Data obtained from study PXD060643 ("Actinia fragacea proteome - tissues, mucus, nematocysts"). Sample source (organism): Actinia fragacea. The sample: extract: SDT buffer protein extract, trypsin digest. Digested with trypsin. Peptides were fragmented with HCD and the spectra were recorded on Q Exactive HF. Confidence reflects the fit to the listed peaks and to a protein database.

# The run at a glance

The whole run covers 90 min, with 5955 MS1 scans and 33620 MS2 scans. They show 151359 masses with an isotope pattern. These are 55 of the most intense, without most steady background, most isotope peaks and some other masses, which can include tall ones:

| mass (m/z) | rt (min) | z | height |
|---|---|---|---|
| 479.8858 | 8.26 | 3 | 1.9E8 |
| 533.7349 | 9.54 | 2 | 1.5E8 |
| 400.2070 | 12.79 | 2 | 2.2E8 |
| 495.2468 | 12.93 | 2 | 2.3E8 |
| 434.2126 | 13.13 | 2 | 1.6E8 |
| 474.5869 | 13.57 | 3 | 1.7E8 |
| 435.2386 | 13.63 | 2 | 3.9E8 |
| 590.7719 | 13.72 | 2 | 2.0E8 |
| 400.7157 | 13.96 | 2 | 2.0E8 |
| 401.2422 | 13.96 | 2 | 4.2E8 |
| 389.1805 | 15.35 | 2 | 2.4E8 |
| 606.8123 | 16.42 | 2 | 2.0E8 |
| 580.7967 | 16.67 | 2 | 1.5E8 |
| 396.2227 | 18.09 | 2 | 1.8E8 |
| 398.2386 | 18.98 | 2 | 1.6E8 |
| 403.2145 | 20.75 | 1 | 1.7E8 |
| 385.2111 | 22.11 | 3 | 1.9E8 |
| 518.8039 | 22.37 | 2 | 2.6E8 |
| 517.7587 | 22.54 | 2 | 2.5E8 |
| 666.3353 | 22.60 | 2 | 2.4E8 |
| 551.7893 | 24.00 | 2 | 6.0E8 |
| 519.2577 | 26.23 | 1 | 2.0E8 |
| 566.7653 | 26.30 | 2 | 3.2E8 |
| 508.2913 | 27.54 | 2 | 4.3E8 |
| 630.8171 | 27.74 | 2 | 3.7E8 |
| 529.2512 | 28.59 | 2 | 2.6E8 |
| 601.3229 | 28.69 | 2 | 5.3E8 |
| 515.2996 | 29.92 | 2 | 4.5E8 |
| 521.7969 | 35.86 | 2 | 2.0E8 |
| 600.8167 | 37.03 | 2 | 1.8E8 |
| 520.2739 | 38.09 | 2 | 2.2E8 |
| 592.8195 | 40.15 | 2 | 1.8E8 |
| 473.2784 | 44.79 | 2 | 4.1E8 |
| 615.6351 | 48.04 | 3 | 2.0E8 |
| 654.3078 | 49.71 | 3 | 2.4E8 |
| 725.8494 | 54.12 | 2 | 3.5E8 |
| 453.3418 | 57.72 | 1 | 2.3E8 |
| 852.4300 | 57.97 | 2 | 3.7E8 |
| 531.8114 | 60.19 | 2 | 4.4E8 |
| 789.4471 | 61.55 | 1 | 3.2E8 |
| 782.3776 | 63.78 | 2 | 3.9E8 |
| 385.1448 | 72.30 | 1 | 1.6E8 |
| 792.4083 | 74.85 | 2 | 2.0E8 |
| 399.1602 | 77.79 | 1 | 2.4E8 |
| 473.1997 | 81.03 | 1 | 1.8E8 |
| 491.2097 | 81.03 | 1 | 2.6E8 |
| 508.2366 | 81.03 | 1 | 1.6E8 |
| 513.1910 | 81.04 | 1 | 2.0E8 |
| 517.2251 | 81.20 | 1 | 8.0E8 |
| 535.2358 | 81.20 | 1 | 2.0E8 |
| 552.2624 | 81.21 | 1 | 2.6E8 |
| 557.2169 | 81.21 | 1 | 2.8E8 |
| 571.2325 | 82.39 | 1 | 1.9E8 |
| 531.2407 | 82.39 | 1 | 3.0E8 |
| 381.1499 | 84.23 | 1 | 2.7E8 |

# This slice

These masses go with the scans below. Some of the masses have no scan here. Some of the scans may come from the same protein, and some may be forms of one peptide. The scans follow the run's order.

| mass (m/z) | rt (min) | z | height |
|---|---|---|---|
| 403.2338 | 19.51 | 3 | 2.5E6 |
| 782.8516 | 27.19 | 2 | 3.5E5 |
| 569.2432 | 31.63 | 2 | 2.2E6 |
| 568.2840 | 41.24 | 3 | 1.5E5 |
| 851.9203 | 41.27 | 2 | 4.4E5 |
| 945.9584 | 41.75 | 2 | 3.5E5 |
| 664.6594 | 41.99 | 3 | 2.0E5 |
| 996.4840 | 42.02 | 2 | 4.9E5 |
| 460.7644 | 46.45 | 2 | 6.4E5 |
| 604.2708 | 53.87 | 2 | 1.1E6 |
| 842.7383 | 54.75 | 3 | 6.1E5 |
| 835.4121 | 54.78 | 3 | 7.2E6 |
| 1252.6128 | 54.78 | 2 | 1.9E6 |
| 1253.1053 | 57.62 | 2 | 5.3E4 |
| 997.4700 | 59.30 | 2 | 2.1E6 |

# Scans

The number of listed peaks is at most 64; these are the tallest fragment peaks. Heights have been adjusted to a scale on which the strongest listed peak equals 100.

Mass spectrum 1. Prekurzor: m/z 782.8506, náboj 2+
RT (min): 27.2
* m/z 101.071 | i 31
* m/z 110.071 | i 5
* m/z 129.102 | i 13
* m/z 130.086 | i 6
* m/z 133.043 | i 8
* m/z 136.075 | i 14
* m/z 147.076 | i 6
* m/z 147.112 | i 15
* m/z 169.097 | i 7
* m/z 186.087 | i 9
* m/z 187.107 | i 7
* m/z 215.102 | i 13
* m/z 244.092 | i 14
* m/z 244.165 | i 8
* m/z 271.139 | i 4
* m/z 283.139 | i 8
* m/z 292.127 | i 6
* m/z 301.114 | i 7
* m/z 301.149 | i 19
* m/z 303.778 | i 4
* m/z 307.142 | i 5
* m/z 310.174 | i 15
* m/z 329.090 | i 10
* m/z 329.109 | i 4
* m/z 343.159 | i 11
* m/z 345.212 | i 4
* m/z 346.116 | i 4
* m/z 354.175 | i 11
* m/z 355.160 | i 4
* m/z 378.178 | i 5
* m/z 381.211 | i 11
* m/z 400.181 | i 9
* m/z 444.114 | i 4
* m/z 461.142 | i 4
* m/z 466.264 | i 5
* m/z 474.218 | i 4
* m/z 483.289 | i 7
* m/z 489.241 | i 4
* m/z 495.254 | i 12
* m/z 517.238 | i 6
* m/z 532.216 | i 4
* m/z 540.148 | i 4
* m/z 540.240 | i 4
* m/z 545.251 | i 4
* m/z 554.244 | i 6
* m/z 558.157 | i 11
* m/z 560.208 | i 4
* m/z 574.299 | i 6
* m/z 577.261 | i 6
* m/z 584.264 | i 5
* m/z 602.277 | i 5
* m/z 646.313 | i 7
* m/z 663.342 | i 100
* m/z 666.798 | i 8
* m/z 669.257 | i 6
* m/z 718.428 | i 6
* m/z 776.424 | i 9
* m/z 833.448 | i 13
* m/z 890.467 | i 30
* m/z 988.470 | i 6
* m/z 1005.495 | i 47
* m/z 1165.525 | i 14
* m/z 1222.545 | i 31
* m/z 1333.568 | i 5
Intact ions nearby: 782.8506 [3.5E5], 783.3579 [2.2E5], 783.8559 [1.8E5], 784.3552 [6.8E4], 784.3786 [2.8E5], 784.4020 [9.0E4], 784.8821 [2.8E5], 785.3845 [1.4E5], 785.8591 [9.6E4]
Interpreted peaks: 101.071: imm Q, 129.102: y1-H2O, 130.086: y1-NH3, 133.043: imm C(cam), 136.075: imm Y, 147.112: y1, 169.097: internal PA, 186.087: internal QG, 187.107: a2, 215.102: b2, 244.092: internal DQ, 283.139: internal PAN, 301.114: internal DQG, 310.174: y2, 343.159: b3, 346.116: internal QGC[+57.0215], 354.175: internal PANA, 381.211: y3, 400.181: b4, 461.142: internal DQGC[+57.0215], 495.254: y4, 517.238: internal PANAY, 532.216: a5, 560.208: b5, 646.313: y6-NH3, 663.342: y6, 776.424: y7, 833.448: y8, 890.467: y9, 988.470: y10-NH3, 1005.495: y10, 1165.525: y11, 1222.545: y12, 1333.568: y13-NH3
Proposed peptide: VDQGC[+57.0215]N[+0.9840]GGLPANAYK
Estimated confidence: 0.99
Other contenders: none found
From: Cathepsin L-like (LOC116308980, A0A6P8JGH4, Actinia tenebrosa)

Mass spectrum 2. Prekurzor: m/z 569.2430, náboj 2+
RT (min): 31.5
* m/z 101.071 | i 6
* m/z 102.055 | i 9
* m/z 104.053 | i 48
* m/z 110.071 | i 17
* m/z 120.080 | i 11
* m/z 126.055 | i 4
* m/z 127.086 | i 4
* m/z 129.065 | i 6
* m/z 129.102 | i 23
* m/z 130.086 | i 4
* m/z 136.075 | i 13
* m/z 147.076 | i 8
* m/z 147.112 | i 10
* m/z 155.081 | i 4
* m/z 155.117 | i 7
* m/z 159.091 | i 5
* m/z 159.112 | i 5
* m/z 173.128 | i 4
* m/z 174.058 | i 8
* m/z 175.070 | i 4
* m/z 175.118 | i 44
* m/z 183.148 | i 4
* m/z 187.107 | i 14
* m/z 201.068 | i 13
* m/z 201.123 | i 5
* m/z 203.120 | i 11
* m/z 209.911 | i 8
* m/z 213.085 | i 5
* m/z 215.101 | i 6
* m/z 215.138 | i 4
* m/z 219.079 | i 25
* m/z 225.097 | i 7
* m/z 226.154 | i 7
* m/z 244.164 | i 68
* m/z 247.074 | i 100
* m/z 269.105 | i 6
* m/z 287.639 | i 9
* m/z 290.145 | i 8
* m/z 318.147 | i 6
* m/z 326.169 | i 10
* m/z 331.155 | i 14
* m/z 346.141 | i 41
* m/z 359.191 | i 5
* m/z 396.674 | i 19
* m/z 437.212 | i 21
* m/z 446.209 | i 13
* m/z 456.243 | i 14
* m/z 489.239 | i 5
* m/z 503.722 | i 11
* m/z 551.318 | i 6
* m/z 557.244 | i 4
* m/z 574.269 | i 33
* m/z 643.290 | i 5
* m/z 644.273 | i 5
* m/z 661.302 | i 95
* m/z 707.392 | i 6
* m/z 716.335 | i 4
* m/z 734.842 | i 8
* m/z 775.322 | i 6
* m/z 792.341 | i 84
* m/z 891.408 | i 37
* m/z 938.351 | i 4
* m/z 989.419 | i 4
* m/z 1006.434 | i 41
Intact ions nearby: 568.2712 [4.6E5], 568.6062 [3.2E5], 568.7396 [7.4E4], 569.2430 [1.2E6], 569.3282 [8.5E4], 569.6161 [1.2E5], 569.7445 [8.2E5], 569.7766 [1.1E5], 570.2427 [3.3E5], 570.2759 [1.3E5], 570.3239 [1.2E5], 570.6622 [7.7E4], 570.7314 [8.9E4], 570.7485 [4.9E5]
Interpreted peaks: 104.053: imm M, 110.071: imm H, 120.080: imm F, 175.118: y1, 187.107: internal DV-CO, 215.101: internal DV, 219.079: a2, 225.097: internal SH, 247.074: b2, 287.639: y4++, 290.145: y2, 318.147: a3, 331.155: y5++, 346.141: b3, 396.674: y6++, 437.212: y3, 446.209: y7++, 503.722: y8++, 557.244: y4-NH3, 574.269: y4, 643.290: y5-H2O, 644.273: y5-NH3, 661.302: y5, 775.322: y6-NH3, 792.341: y6, 891.408: y7, 1006.434: y8
Proposed peptide: MDVMSHFDR
Estimated confidence: 0.99
Other contenders: none found
From: Catalase (LOC116300772, A0A6P8IFP3, Actinia tenebrosa)

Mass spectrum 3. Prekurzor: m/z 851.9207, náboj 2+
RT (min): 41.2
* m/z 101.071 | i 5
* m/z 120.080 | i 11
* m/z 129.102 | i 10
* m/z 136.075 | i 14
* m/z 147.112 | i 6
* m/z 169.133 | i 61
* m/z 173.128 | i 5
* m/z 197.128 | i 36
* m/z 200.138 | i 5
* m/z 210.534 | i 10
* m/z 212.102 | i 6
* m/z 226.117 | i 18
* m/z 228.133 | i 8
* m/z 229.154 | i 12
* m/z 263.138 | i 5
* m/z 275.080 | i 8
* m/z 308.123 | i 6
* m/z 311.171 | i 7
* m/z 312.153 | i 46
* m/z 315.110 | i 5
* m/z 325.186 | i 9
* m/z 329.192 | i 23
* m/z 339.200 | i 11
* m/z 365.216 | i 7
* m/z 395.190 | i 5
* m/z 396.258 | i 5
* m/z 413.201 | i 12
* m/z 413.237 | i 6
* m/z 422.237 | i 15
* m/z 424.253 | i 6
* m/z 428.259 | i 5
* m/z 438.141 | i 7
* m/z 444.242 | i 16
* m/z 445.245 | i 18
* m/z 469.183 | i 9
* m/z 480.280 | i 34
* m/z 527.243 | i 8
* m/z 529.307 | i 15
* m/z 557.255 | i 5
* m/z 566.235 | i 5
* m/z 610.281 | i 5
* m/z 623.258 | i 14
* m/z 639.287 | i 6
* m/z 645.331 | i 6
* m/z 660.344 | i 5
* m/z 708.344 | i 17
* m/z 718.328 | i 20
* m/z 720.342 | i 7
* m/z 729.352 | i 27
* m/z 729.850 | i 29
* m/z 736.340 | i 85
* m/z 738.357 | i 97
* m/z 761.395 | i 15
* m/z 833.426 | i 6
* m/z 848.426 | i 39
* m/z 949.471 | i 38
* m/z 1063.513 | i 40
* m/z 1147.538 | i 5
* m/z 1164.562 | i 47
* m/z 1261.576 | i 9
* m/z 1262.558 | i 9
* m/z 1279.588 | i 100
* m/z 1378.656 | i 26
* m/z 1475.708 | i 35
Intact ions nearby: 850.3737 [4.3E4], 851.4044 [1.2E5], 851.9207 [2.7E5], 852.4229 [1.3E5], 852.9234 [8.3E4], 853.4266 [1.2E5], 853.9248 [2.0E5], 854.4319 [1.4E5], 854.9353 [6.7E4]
Interpreted peaks: 169.133: internal PV-CO, 197.128: internal PV, 200.138: a3, 228.133: b3, 312.153: internal PVD, 325.186: b4, 329.192: y3, 396.258: a5, 413.201: internal PVDT, 424.253: b5, 428.259: y4, 527.243: internal PVDTN, 529.307: y5, 660.344: y6, 729.352: y14-H2O++, 729.850: y14-NH3++, 738.357: y14++, 761.395: y7, 848.426: y8, 949.471: y9, 1063.513: y10, 1147.538: y11-NH3, 1164.562: y11, 1261.576: y12-H2O, 1262.558: y12-NH3, 1279.588: y12, 1378.656: y13, 1475.708: y14
Proposed peptide: GGIPVDTNTSTMTVGPR
Estimated confidence: 0.99
Other contenders: none found
From: Catalase (LOC116300772, A0A6P8IFP3, Actinia tenebrosa)

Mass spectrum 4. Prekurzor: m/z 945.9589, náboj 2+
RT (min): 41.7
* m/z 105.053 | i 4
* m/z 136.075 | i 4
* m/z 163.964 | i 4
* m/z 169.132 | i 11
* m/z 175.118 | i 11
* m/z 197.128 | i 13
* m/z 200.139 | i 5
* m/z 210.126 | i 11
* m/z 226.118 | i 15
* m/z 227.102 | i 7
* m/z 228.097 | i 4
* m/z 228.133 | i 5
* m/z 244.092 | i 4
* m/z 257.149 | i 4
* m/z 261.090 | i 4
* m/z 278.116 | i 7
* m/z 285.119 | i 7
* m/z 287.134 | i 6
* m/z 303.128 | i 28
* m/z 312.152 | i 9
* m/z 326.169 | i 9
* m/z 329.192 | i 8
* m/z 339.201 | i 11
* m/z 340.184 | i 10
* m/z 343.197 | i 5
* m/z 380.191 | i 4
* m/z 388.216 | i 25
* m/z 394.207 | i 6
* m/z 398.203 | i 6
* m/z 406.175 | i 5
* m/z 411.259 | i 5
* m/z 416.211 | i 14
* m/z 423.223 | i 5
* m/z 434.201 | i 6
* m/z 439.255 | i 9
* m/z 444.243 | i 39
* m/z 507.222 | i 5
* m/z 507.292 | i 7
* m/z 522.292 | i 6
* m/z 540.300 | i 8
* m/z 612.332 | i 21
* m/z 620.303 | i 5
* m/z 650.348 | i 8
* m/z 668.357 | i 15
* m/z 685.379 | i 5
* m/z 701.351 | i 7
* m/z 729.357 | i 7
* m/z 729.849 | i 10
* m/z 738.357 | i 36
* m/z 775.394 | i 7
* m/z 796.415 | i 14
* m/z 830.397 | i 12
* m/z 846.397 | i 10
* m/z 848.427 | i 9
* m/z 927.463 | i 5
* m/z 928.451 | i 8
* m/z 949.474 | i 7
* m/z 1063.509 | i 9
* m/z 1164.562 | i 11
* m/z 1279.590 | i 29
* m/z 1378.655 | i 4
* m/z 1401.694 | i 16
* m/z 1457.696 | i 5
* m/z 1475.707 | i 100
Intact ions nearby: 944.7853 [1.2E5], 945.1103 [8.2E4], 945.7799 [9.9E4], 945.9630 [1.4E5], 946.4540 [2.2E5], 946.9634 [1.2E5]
Compared with scan 3, this peptide measures about 188.08 Da heavier. The peaks in common include that scan's y8, y9, y10, y11, y12, y13, y14 and y14++. Moved by the same mass: scan 3's b3 to 416.211 (b5 here), b5 to 612.332 (b7 here).
Interpreted peaks: 169.132: internal PV-CO, 175.118: y1, 197.128: internal PV, 228.097: b3-H2O, 228.133: internal GGI, 285.119: b4-H2O, 303.128: b4, 312.152: internal PVD, 329.192: y3, 388.216: a5, 398.203: b5-H2O, 416.211: b5, 612.332: b7, 729.357: y14-H2O++, 729.849: y14-NH3++, 738.357: y14++, 848.427: y8, 949.474: y9, 1063.509: y10, 1164.562: y11, 1279.590: y12, 1378.655: y13, 1457.696: y14-H2O, 1475.707: y14
Proposed peptide: TSGGIPVDTNTSTMTVGPR
Estimated confidence: 0.99
Other contenders: none found
From: Catalase (LOC116300772, A0A6P8IFP3, Actinia tenebrosa)

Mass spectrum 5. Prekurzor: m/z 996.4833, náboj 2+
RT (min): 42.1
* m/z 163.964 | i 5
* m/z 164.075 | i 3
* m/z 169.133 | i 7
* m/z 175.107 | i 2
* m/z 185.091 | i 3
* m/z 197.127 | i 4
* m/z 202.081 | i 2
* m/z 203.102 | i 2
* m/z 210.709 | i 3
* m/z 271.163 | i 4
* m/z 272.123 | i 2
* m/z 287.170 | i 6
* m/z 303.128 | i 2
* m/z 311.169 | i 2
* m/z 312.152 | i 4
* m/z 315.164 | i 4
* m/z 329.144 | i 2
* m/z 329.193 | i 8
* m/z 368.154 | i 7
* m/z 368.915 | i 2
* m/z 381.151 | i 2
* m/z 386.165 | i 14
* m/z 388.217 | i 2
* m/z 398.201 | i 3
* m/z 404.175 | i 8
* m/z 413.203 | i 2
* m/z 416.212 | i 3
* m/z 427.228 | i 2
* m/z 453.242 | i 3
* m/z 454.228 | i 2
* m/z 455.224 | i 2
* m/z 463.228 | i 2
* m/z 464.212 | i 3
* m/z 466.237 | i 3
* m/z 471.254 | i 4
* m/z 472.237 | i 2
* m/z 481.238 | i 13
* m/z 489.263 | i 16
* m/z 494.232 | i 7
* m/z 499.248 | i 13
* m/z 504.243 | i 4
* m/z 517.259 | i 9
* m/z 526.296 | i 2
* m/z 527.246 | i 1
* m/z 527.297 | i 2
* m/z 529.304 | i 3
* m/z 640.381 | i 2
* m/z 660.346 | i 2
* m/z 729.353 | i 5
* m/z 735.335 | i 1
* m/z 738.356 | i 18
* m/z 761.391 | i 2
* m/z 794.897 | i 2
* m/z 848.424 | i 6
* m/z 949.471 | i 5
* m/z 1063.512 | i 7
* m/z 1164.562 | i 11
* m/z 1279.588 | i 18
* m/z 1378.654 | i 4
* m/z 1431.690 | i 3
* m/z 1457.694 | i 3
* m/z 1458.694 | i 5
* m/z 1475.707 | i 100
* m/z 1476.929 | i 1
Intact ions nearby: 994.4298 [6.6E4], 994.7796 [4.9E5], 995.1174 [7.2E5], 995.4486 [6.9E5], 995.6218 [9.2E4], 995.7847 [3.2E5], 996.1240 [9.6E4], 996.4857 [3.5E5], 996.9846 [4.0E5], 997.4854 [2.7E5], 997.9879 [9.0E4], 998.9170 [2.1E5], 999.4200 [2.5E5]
Relative to scan 4, the neutral mass is about 101.05 Da heavier. Recurring here: that scan's y8, y9, y10, y11, y12, y13, y14 and y14++. Shifted by that mass: that scan's b4 to 404.175 (b5 here), b5 to 517.259 (b6 here).
Interpreted peaks: 169.133: internal PV-CO, 175.107: a2, 185.091: b2-H2O, 197.127: internal PV, 202.081: internal SGG, 203.102: b2, 272.123: b3-H2O, 303.128: internal NTS, 312.152: internal PVD, 315.164: internal SGGI, 329.144: b4-H2O, 329.193: y3, 386.165: b5-H2O, 404.175: b5, 413.203: internal PVDT, 489.263: a6, 499.248: b6-H2O, 517.259: b6, 527.246: internal PVDTN, 529.304: y5, 660.346: y6, 729.353: y14-H2O++, 738.356: y14++, 761.391: y7, 794.897: y15++, 848.424: y8, 949.471: y9, 1063.512: y10, 1164.562: y11, 1279.588: y12, 1378.654: y13, 1457.694: y14-H2O, 1458.694: y14-H2O 13C, 1475.707: y14
Proposed peptide: TTSGGIPVDTNTSTMTVGPR
Estimated confidence: 0.99
Other contenders: none found
From: Catalase (LOC116300772, A0A6P8IFP3, Actinia tenebrosa)

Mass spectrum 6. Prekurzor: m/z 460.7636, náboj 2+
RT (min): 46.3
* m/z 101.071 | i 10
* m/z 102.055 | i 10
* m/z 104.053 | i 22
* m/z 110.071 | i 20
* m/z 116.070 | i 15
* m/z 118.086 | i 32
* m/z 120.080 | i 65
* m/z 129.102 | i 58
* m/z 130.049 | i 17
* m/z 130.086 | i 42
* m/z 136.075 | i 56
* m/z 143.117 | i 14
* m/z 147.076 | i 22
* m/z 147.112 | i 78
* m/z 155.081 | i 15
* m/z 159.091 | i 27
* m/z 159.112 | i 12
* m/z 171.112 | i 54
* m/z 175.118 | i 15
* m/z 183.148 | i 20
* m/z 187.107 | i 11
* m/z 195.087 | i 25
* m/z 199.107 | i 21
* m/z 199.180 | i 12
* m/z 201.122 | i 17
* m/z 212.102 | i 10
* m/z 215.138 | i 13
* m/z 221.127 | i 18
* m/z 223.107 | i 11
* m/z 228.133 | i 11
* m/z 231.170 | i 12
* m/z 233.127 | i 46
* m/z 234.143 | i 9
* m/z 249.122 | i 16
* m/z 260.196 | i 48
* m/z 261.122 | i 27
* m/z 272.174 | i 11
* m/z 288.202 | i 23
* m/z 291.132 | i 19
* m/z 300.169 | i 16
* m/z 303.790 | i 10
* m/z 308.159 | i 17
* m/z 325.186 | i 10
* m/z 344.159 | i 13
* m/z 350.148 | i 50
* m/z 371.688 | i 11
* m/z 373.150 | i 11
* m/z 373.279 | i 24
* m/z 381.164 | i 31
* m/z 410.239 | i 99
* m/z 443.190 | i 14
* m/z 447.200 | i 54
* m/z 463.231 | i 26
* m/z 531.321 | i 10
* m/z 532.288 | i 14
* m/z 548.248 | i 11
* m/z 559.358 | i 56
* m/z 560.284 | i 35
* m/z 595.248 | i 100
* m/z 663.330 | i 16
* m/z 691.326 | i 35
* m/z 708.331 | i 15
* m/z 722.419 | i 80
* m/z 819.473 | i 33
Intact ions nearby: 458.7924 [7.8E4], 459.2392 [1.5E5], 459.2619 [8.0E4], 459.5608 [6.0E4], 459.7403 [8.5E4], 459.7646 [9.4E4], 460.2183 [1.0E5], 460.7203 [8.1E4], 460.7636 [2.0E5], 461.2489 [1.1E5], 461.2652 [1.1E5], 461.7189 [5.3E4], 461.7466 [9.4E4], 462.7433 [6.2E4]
Interpreted peaks: 129.102: y1-H2O, 130.086: y1-NH3, 136.075: imm Y, 147.112: y1, 159.091: imm W, 171.112: a2, 199.107: b2, 260.196: y2, 344.159: b3-H2O, 373.279: y3, 410.239: y6++, 447.200: internal PYW, 463.231: internal YWI, 548.248: b4, 559.358: y4, 560.284: internal PYWI, 722.419: y5, 819.473: y6
Proposed peptide: TPYWIIK
Estimated confidence: 0.99
Other contenders: none found
From: Cathepsin L-like (LOC116308980, A0A6P8JGH4, Actinia tenebrosa)

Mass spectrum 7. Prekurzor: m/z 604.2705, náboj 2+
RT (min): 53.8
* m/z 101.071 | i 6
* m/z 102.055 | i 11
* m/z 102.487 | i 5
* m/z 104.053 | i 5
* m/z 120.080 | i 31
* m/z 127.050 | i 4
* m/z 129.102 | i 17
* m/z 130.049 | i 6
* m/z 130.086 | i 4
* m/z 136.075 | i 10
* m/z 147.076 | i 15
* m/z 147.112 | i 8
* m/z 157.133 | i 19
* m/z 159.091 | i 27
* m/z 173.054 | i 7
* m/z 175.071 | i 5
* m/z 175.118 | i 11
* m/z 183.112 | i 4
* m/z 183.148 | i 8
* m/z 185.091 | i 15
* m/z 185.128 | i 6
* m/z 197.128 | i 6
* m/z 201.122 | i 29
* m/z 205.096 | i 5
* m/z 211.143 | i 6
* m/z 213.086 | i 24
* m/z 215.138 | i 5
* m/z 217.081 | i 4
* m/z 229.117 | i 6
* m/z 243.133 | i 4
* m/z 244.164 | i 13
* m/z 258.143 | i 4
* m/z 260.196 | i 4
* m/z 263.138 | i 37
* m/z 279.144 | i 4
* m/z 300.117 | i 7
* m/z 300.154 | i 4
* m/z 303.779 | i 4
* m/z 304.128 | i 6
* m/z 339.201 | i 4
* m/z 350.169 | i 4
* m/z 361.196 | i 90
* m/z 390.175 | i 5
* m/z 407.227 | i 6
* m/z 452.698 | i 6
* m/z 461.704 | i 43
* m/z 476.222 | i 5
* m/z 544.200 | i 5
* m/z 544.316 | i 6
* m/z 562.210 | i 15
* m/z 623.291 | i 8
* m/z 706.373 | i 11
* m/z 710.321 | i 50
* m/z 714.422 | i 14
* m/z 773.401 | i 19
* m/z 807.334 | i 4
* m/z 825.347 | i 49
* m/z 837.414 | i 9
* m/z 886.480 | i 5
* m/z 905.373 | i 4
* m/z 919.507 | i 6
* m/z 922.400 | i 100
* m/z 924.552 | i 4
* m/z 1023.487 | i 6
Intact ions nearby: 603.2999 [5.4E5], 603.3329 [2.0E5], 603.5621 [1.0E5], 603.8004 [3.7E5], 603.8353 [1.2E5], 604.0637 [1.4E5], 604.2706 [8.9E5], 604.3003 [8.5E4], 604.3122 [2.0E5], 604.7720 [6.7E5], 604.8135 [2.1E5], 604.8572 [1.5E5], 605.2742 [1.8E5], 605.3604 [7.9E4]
Interpreted peaks: 120.080: imm F, 159.091: imm W, 173.054: b2, 175.118: y1, 183.148: internal IP-CO, 185.091: internal PD-CO, 201.122: internal DI-CO, 211.143: internal IP, 213.086: internal PD, 229.117: internal DI, 258.143: a3, 300.117: internal PDS, 361.196: y2, 452.698: y7-H2O++, 461.704: y7++, 476.222: y3, 562.210: internal PDSFD, 623.291: y4, 710.321: y5, 807.334: y6-H2O, 825.347: y6, 905.373: y7-NH3, 922.400: y7
Proposed peptide: GDIPDSFDWR
Estimated confidence: 0.99
Other contenders: none found
From: Cathepsin L-like (LOC116308980, A0A6P8JGH4, Actinia tenebrosa)

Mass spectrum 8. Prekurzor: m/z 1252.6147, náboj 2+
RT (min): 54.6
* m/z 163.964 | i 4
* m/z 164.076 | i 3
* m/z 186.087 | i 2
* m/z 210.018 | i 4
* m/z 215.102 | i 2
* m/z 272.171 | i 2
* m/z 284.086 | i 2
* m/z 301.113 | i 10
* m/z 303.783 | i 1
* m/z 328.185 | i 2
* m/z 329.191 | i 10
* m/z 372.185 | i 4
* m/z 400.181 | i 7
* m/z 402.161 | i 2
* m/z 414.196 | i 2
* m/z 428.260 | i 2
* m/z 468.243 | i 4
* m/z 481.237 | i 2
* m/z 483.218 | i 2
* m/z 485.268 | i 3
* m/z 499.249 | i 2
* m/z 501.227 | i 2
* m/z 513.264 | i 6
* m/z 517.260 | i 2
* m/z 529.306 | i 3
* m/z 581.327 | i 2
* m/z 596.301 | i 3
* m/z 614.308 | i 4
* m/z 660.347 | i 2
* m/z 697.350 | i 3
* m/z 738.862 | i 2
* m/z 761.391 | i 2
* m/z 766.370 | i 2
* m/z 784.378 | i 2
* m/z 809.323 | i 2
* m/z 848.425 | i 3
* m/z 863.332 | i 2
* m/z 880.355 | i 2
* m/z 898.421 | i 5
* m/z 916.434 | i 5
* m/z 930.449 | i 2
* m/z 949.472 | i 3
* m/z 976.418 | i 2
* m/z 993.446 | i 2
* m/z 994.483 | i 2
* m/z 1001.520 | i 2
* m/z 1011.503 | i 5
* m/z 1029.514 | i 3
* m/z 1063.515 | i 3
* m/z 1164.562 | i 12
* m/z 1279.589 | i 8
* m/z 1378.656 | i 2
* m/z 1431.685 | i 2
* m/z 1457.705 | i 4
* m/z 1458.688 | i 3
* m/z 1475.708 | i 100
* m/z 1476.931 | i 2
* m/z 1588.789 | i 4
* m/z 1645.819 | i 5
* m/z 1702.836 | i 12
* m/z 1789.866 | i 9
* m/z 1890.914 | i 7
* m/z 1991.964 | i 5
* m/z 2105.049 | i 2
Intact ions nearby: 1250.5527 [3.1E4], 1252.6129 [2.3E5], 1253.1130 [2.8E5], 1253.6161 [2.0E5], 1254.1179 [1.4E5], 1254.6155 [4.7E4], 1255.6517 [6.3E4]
Compared with scan 5, this peptide measures about 512.26 Da heavier. Shared peaks include that scan's y7, y8, y9, y10, y11, y12, y13 and y14. Shifted by that mass: that scan's b5 to 916.434 (b10 here), b6 to 1029.514 (b11 here).
Interpreted peaks: 186.087: b2, 215.102: internal DV, 272.171: y2, 284.086: b3-NH3, 301.113: b3, 328.185: internal DVL, 329.191: y3, 372.185: a4, 400.181: b4, 428.260: y4, 485.268: a5, 513.264: b5, 529.306: y5, 596.301: b6-H2O, 614.308: b6, 660.347: y6, 697.350: b7-H2O, 761.391: y7, 784.378: b8-H2O, 848.425: y8, 898.421: b10-H2O, 916.434: b10, 949.472: y9, 1001.520: a11, 1011.503: b11-H2O, 1029.514: b11, 1063.515: y10, 1164.562: y11, 1279.589: y12, 1378.656: y13, 1457.705: y14-H2O, 1458.688: y14-NH3, 1475.708: y14, 1588.789: y15, 1645.819: y16, 1702.836: y17, 1789.866: y18, 1890.914: y19, 1991.964: y20, 2105.049: y21
Proposed peptide: GQDVLTTSGGIPVDTNTSTMTVGPR
Estimated confidence: 0.99
Other contenders: none found
From: Catalase (LOC116300772, A0A6P8IFP3, Actinia tenebrosa)

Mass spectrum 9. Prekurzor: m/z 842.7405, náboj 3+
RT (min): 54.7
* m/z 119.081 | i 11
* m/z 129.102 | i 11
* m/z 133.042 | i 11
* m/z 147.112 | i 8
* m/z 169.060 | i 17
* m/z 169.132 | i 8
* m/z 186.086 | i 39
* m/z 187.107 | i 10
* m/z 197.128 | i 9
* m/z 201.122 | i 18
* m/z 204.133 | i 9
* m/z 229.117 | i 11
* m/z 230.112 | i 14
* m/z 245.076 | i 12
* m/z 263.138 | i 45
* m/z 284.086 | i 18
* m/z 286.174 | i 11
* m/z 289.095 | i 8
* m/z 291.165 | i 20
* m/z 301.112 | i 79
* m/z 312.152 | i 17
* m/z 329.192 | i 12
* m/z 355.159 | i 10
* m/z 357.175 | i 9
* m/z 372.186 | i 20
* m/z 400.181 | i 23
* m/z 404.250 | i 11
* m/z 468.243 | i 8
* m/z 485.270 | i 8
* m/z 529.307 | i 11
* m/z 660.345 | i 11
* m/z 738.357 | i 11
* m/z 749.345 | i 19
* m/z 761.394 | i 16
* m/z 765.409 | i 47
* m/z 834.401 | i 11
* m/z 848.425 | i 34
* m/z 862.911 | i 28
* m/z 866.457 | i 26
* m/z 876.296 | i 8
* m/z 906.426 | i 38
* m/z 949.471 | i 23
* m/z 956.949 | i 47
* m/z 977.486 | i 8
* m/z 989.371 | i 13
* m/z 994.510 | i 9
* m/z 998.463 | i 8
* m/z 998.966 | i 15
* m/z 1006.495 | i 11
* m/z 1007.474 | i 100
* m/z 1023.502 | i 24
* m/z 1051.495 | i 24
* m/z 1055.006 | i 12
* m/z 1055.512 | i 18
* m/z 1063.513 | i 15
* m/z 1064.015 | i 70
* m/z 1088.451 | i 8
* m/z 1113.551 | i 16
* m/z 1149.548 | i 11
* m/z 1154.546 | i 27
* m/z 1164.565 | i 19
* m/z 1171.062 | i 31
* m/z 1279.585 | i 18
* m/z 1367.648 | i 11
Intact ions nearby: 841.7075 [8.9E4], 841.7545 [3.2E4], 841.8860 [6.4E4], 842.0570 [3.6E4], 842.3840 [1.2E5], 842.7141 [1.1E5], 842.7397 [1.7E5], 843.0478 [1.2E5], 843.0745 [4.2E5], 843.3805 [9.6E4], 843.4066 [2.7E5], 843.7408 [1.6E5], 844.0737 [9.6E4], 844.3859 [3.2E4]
Interpreted peaks: no assignments
Proposed peptide: none found

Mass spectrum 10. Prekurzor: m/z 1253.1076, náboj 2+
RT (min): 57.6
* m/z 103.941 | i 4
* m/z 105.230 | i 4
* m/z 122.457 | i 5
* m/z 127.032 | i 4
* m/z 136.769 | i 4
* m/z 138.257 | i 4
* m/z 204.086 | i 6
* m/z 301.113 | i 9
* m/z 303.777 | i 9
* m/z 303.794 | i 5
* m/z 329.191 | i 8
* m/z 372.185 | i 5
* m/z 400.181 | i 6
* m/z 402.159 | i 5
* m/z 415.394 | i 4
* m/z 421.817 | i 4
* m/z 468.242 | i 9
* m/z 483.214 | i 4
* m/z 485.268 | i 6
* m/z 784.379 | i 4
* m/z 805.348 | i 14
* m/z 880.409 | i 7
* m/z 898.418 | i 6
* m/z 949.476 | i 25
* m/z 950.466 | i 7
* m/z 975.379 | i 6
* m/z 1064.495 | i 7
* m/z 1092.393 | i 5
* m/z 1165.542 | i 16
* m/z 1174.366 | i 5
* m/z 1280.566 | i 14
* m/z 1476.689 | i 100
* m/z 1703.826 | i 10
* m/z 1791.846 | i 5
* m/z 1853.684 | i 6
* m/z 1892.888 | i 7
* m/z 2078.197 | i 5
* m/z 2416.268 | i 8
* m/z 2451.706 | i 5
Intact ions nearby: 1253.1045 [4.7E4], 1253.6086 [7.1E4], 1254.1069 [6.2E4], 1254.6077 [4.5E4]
Compared with scan 8, the neutral mass is about 0.99 Da heavier. Recurring here: scan 8's b3, b4, y3 and y9. Moved by the same mass: scan 8's y10 to 1064.495, y11 to 1165.542, y12 to 1280.566, y14 to 1476.689, y17 to 1703.826.
Interpreted peaks: 301.113: b3, 329.191: y3, 372.185: a4, 400.181: b4, 784.379: b8-H2O, 898.418: b10-H2O, 949.476: y9, 1064.495: y10, 1165.542: y11, 1280.566: y12, 1476.689: y14, 1703.826: y17
Proposed peptide: GQDVLTTSGGIPVDTN[+0.9840]TSTMTVGPR
Estimated confidence: 0.90
Other contenders: none found
From: Catalase (LOC116300772, A0A6P8IFP3, Actinia tenebrosa)

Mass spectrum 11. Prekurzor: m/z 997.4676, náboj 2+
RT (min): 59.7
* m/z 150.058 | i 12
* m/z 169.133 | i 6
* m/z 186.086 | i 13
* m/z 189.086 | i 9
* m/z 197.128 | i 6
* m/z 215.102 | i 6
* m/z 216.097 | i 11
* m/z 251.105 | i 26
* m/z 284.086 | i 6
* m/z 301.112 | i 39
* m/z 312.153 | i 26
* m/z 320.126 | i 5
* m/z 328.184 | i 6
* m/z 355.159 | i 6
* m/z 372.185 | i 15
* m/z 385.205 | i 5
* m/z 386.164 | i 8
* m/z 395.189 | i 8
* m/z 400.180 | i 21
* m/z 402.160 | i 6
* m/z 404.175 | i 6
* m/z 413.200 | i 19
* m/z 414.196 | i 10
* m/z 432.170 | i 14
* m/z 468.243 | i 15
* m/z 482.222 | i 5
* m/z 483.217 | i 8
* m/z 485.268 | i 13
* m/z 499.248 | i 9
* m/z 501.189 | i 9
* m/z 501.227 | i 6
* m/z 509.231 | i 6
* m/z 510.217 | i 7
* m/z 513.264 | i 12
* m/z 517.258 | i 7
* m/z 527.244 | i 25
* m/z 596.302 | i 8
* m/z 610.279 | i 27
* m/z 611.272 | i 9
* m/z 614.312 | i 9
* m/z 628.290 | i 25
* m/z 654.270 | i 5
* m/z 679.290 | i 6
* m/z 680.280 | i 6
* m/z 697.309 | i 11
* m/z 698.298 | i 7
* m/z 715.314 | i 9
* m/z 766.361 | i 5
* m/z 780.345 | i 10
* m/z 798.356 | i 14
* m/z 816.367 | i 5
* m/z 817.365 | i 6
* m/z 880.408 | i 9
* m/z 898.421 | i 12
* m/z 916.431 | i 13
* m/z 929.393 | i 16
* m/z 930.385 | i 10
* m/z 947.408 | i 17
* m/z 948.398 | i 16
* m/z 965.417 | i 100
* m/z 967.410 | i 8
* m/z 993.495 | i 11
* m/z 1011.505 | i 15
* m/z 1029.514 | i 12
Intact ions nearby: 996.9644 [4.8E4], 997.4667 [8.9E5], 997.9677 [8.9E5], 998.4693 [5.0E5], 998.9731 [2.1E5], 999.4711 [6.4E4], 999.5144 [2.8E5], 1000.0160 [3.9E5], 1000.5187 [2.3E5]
Relative to scan 8, this peptide measures about 510.29 Da lighter. The peaks in common include scan 8's b2, b3, b4, b5, b6, b10 and b11. Shifted by that mass: that scan's y6 to 150.058 (y1 here), y11 to 654.270 (y6 here), y14 to 965.417 (y9 here).
Interpreted peaks: 150.058: y1, 169.133: internal PV-CO, 186.086: b2, 189.086: internal TS, 197.128: internal PV, 215.102: internal DV, 216.097: internal TN, 251.105: y2, 284.086: b3-NH3, 301.112: b3, 312.153: internal PVD, 320.126: y3-H2O, 328.184: internal DVL, 372.185: a4, 400.180: b4, 404.175: internal TNTS, 413.200: internal PVDT, 432.170: internal DTNT, 485.268: a5, 513.264: b5, 527.244: internal PVDTN, 596.302: b6-H2O, 614.312: b6, 628.290: internal PVDTNT, 654.270: y6, 898.421: b10-H2O, 916.431: b10, 947.408: y9-H2O, 948.398: y9-NH3, 965.417: y9, 1011.505: b11-H2O, 1029.514: b11
Proposed peptide: GQDVLTTSGGIPVDTNTSTM
Estimated confidence: 0.99
Other contenders: none found
From: Catalase (LOC116300772, A0A6P8IFP3, Actinia tenebrosa)

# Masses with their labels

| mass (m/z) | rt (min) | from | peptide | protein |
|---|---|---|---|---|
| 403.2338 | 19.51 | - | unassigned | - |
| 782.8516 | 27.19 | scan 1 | VDQGC[+57.0215]N[+0.9840]GGLPANAYK | Cathepsin L-like (A0A6P8JGH4) |
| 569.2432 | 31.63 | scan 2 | MDVMSHFDR | Catalase (A0A6P8IFP3) |
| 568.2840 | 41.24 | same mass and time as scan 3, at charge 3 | GGIPVDTNTSTMTVGPR | Catalase (A0A6P8IFP3) |
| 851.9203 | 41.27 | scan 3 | GGIPVDTNTSTMTVGPR | Catalase (A0A6P8IFP3) |
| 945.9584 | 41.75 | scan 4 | TSGGIPVDTNTSTMTVGPR | Catalase (A0A6P8IFP3) |
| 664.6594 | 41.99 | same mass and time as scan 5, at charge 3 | TTSGGIPVDTNTSTMTVGPR | Catalase (A0A6P8IFP3) |
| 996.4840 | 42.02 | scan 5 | TTSGGIPVDTNTSTMTVGPR | Catalase (A0A6P8IFP3) |
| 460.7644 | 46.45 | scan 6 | TPYWIIK | Cathepsin L-like (A0A6P8JGH4) |
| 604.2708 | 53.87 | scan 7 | GDIPDSFDWR | Cathepsin L-like (A0A6P8JGH4) |
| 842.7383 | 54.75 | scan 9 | unassigned | - |
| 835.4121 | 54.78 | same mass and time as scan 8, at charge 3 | GQDVLTTSGGIPVDTNTSTMTVGPR | Catalase (A0A6P8IFP3) |
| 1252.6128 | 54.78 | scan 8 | GQDVLTTSGGIPVDTNTSTMTVGPR | Catalase (A0A6P8IFP3) |
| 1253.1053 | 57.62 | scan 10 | GQDVLTTSGGIPVDTN[+0.9840]TSTMTVGPR | Catalase (A0A6P8IFP3) |
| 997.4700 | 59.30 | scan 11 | GQDVLTTSGGIPVDTNTSTM | Catalase (A0A6P8IFP3) |

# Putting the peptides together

- Scans 1, 6 and 7: 3 peptides of Cathepsin L-like (LOC116308980, A0A6P8JGH4, Actinia tenebrosa). These scans cover residues 262-271, 322-336 and 441-447 of its 481 residues.
- Scans 2, 3, 4, 5, 8, 10 and 11: 6 peptides of Catalase (LOC116300772, A0A6P8IFP3, Actinia tenebrosa). These scans cover residues 20-44 and 55-63 of its 509 residues.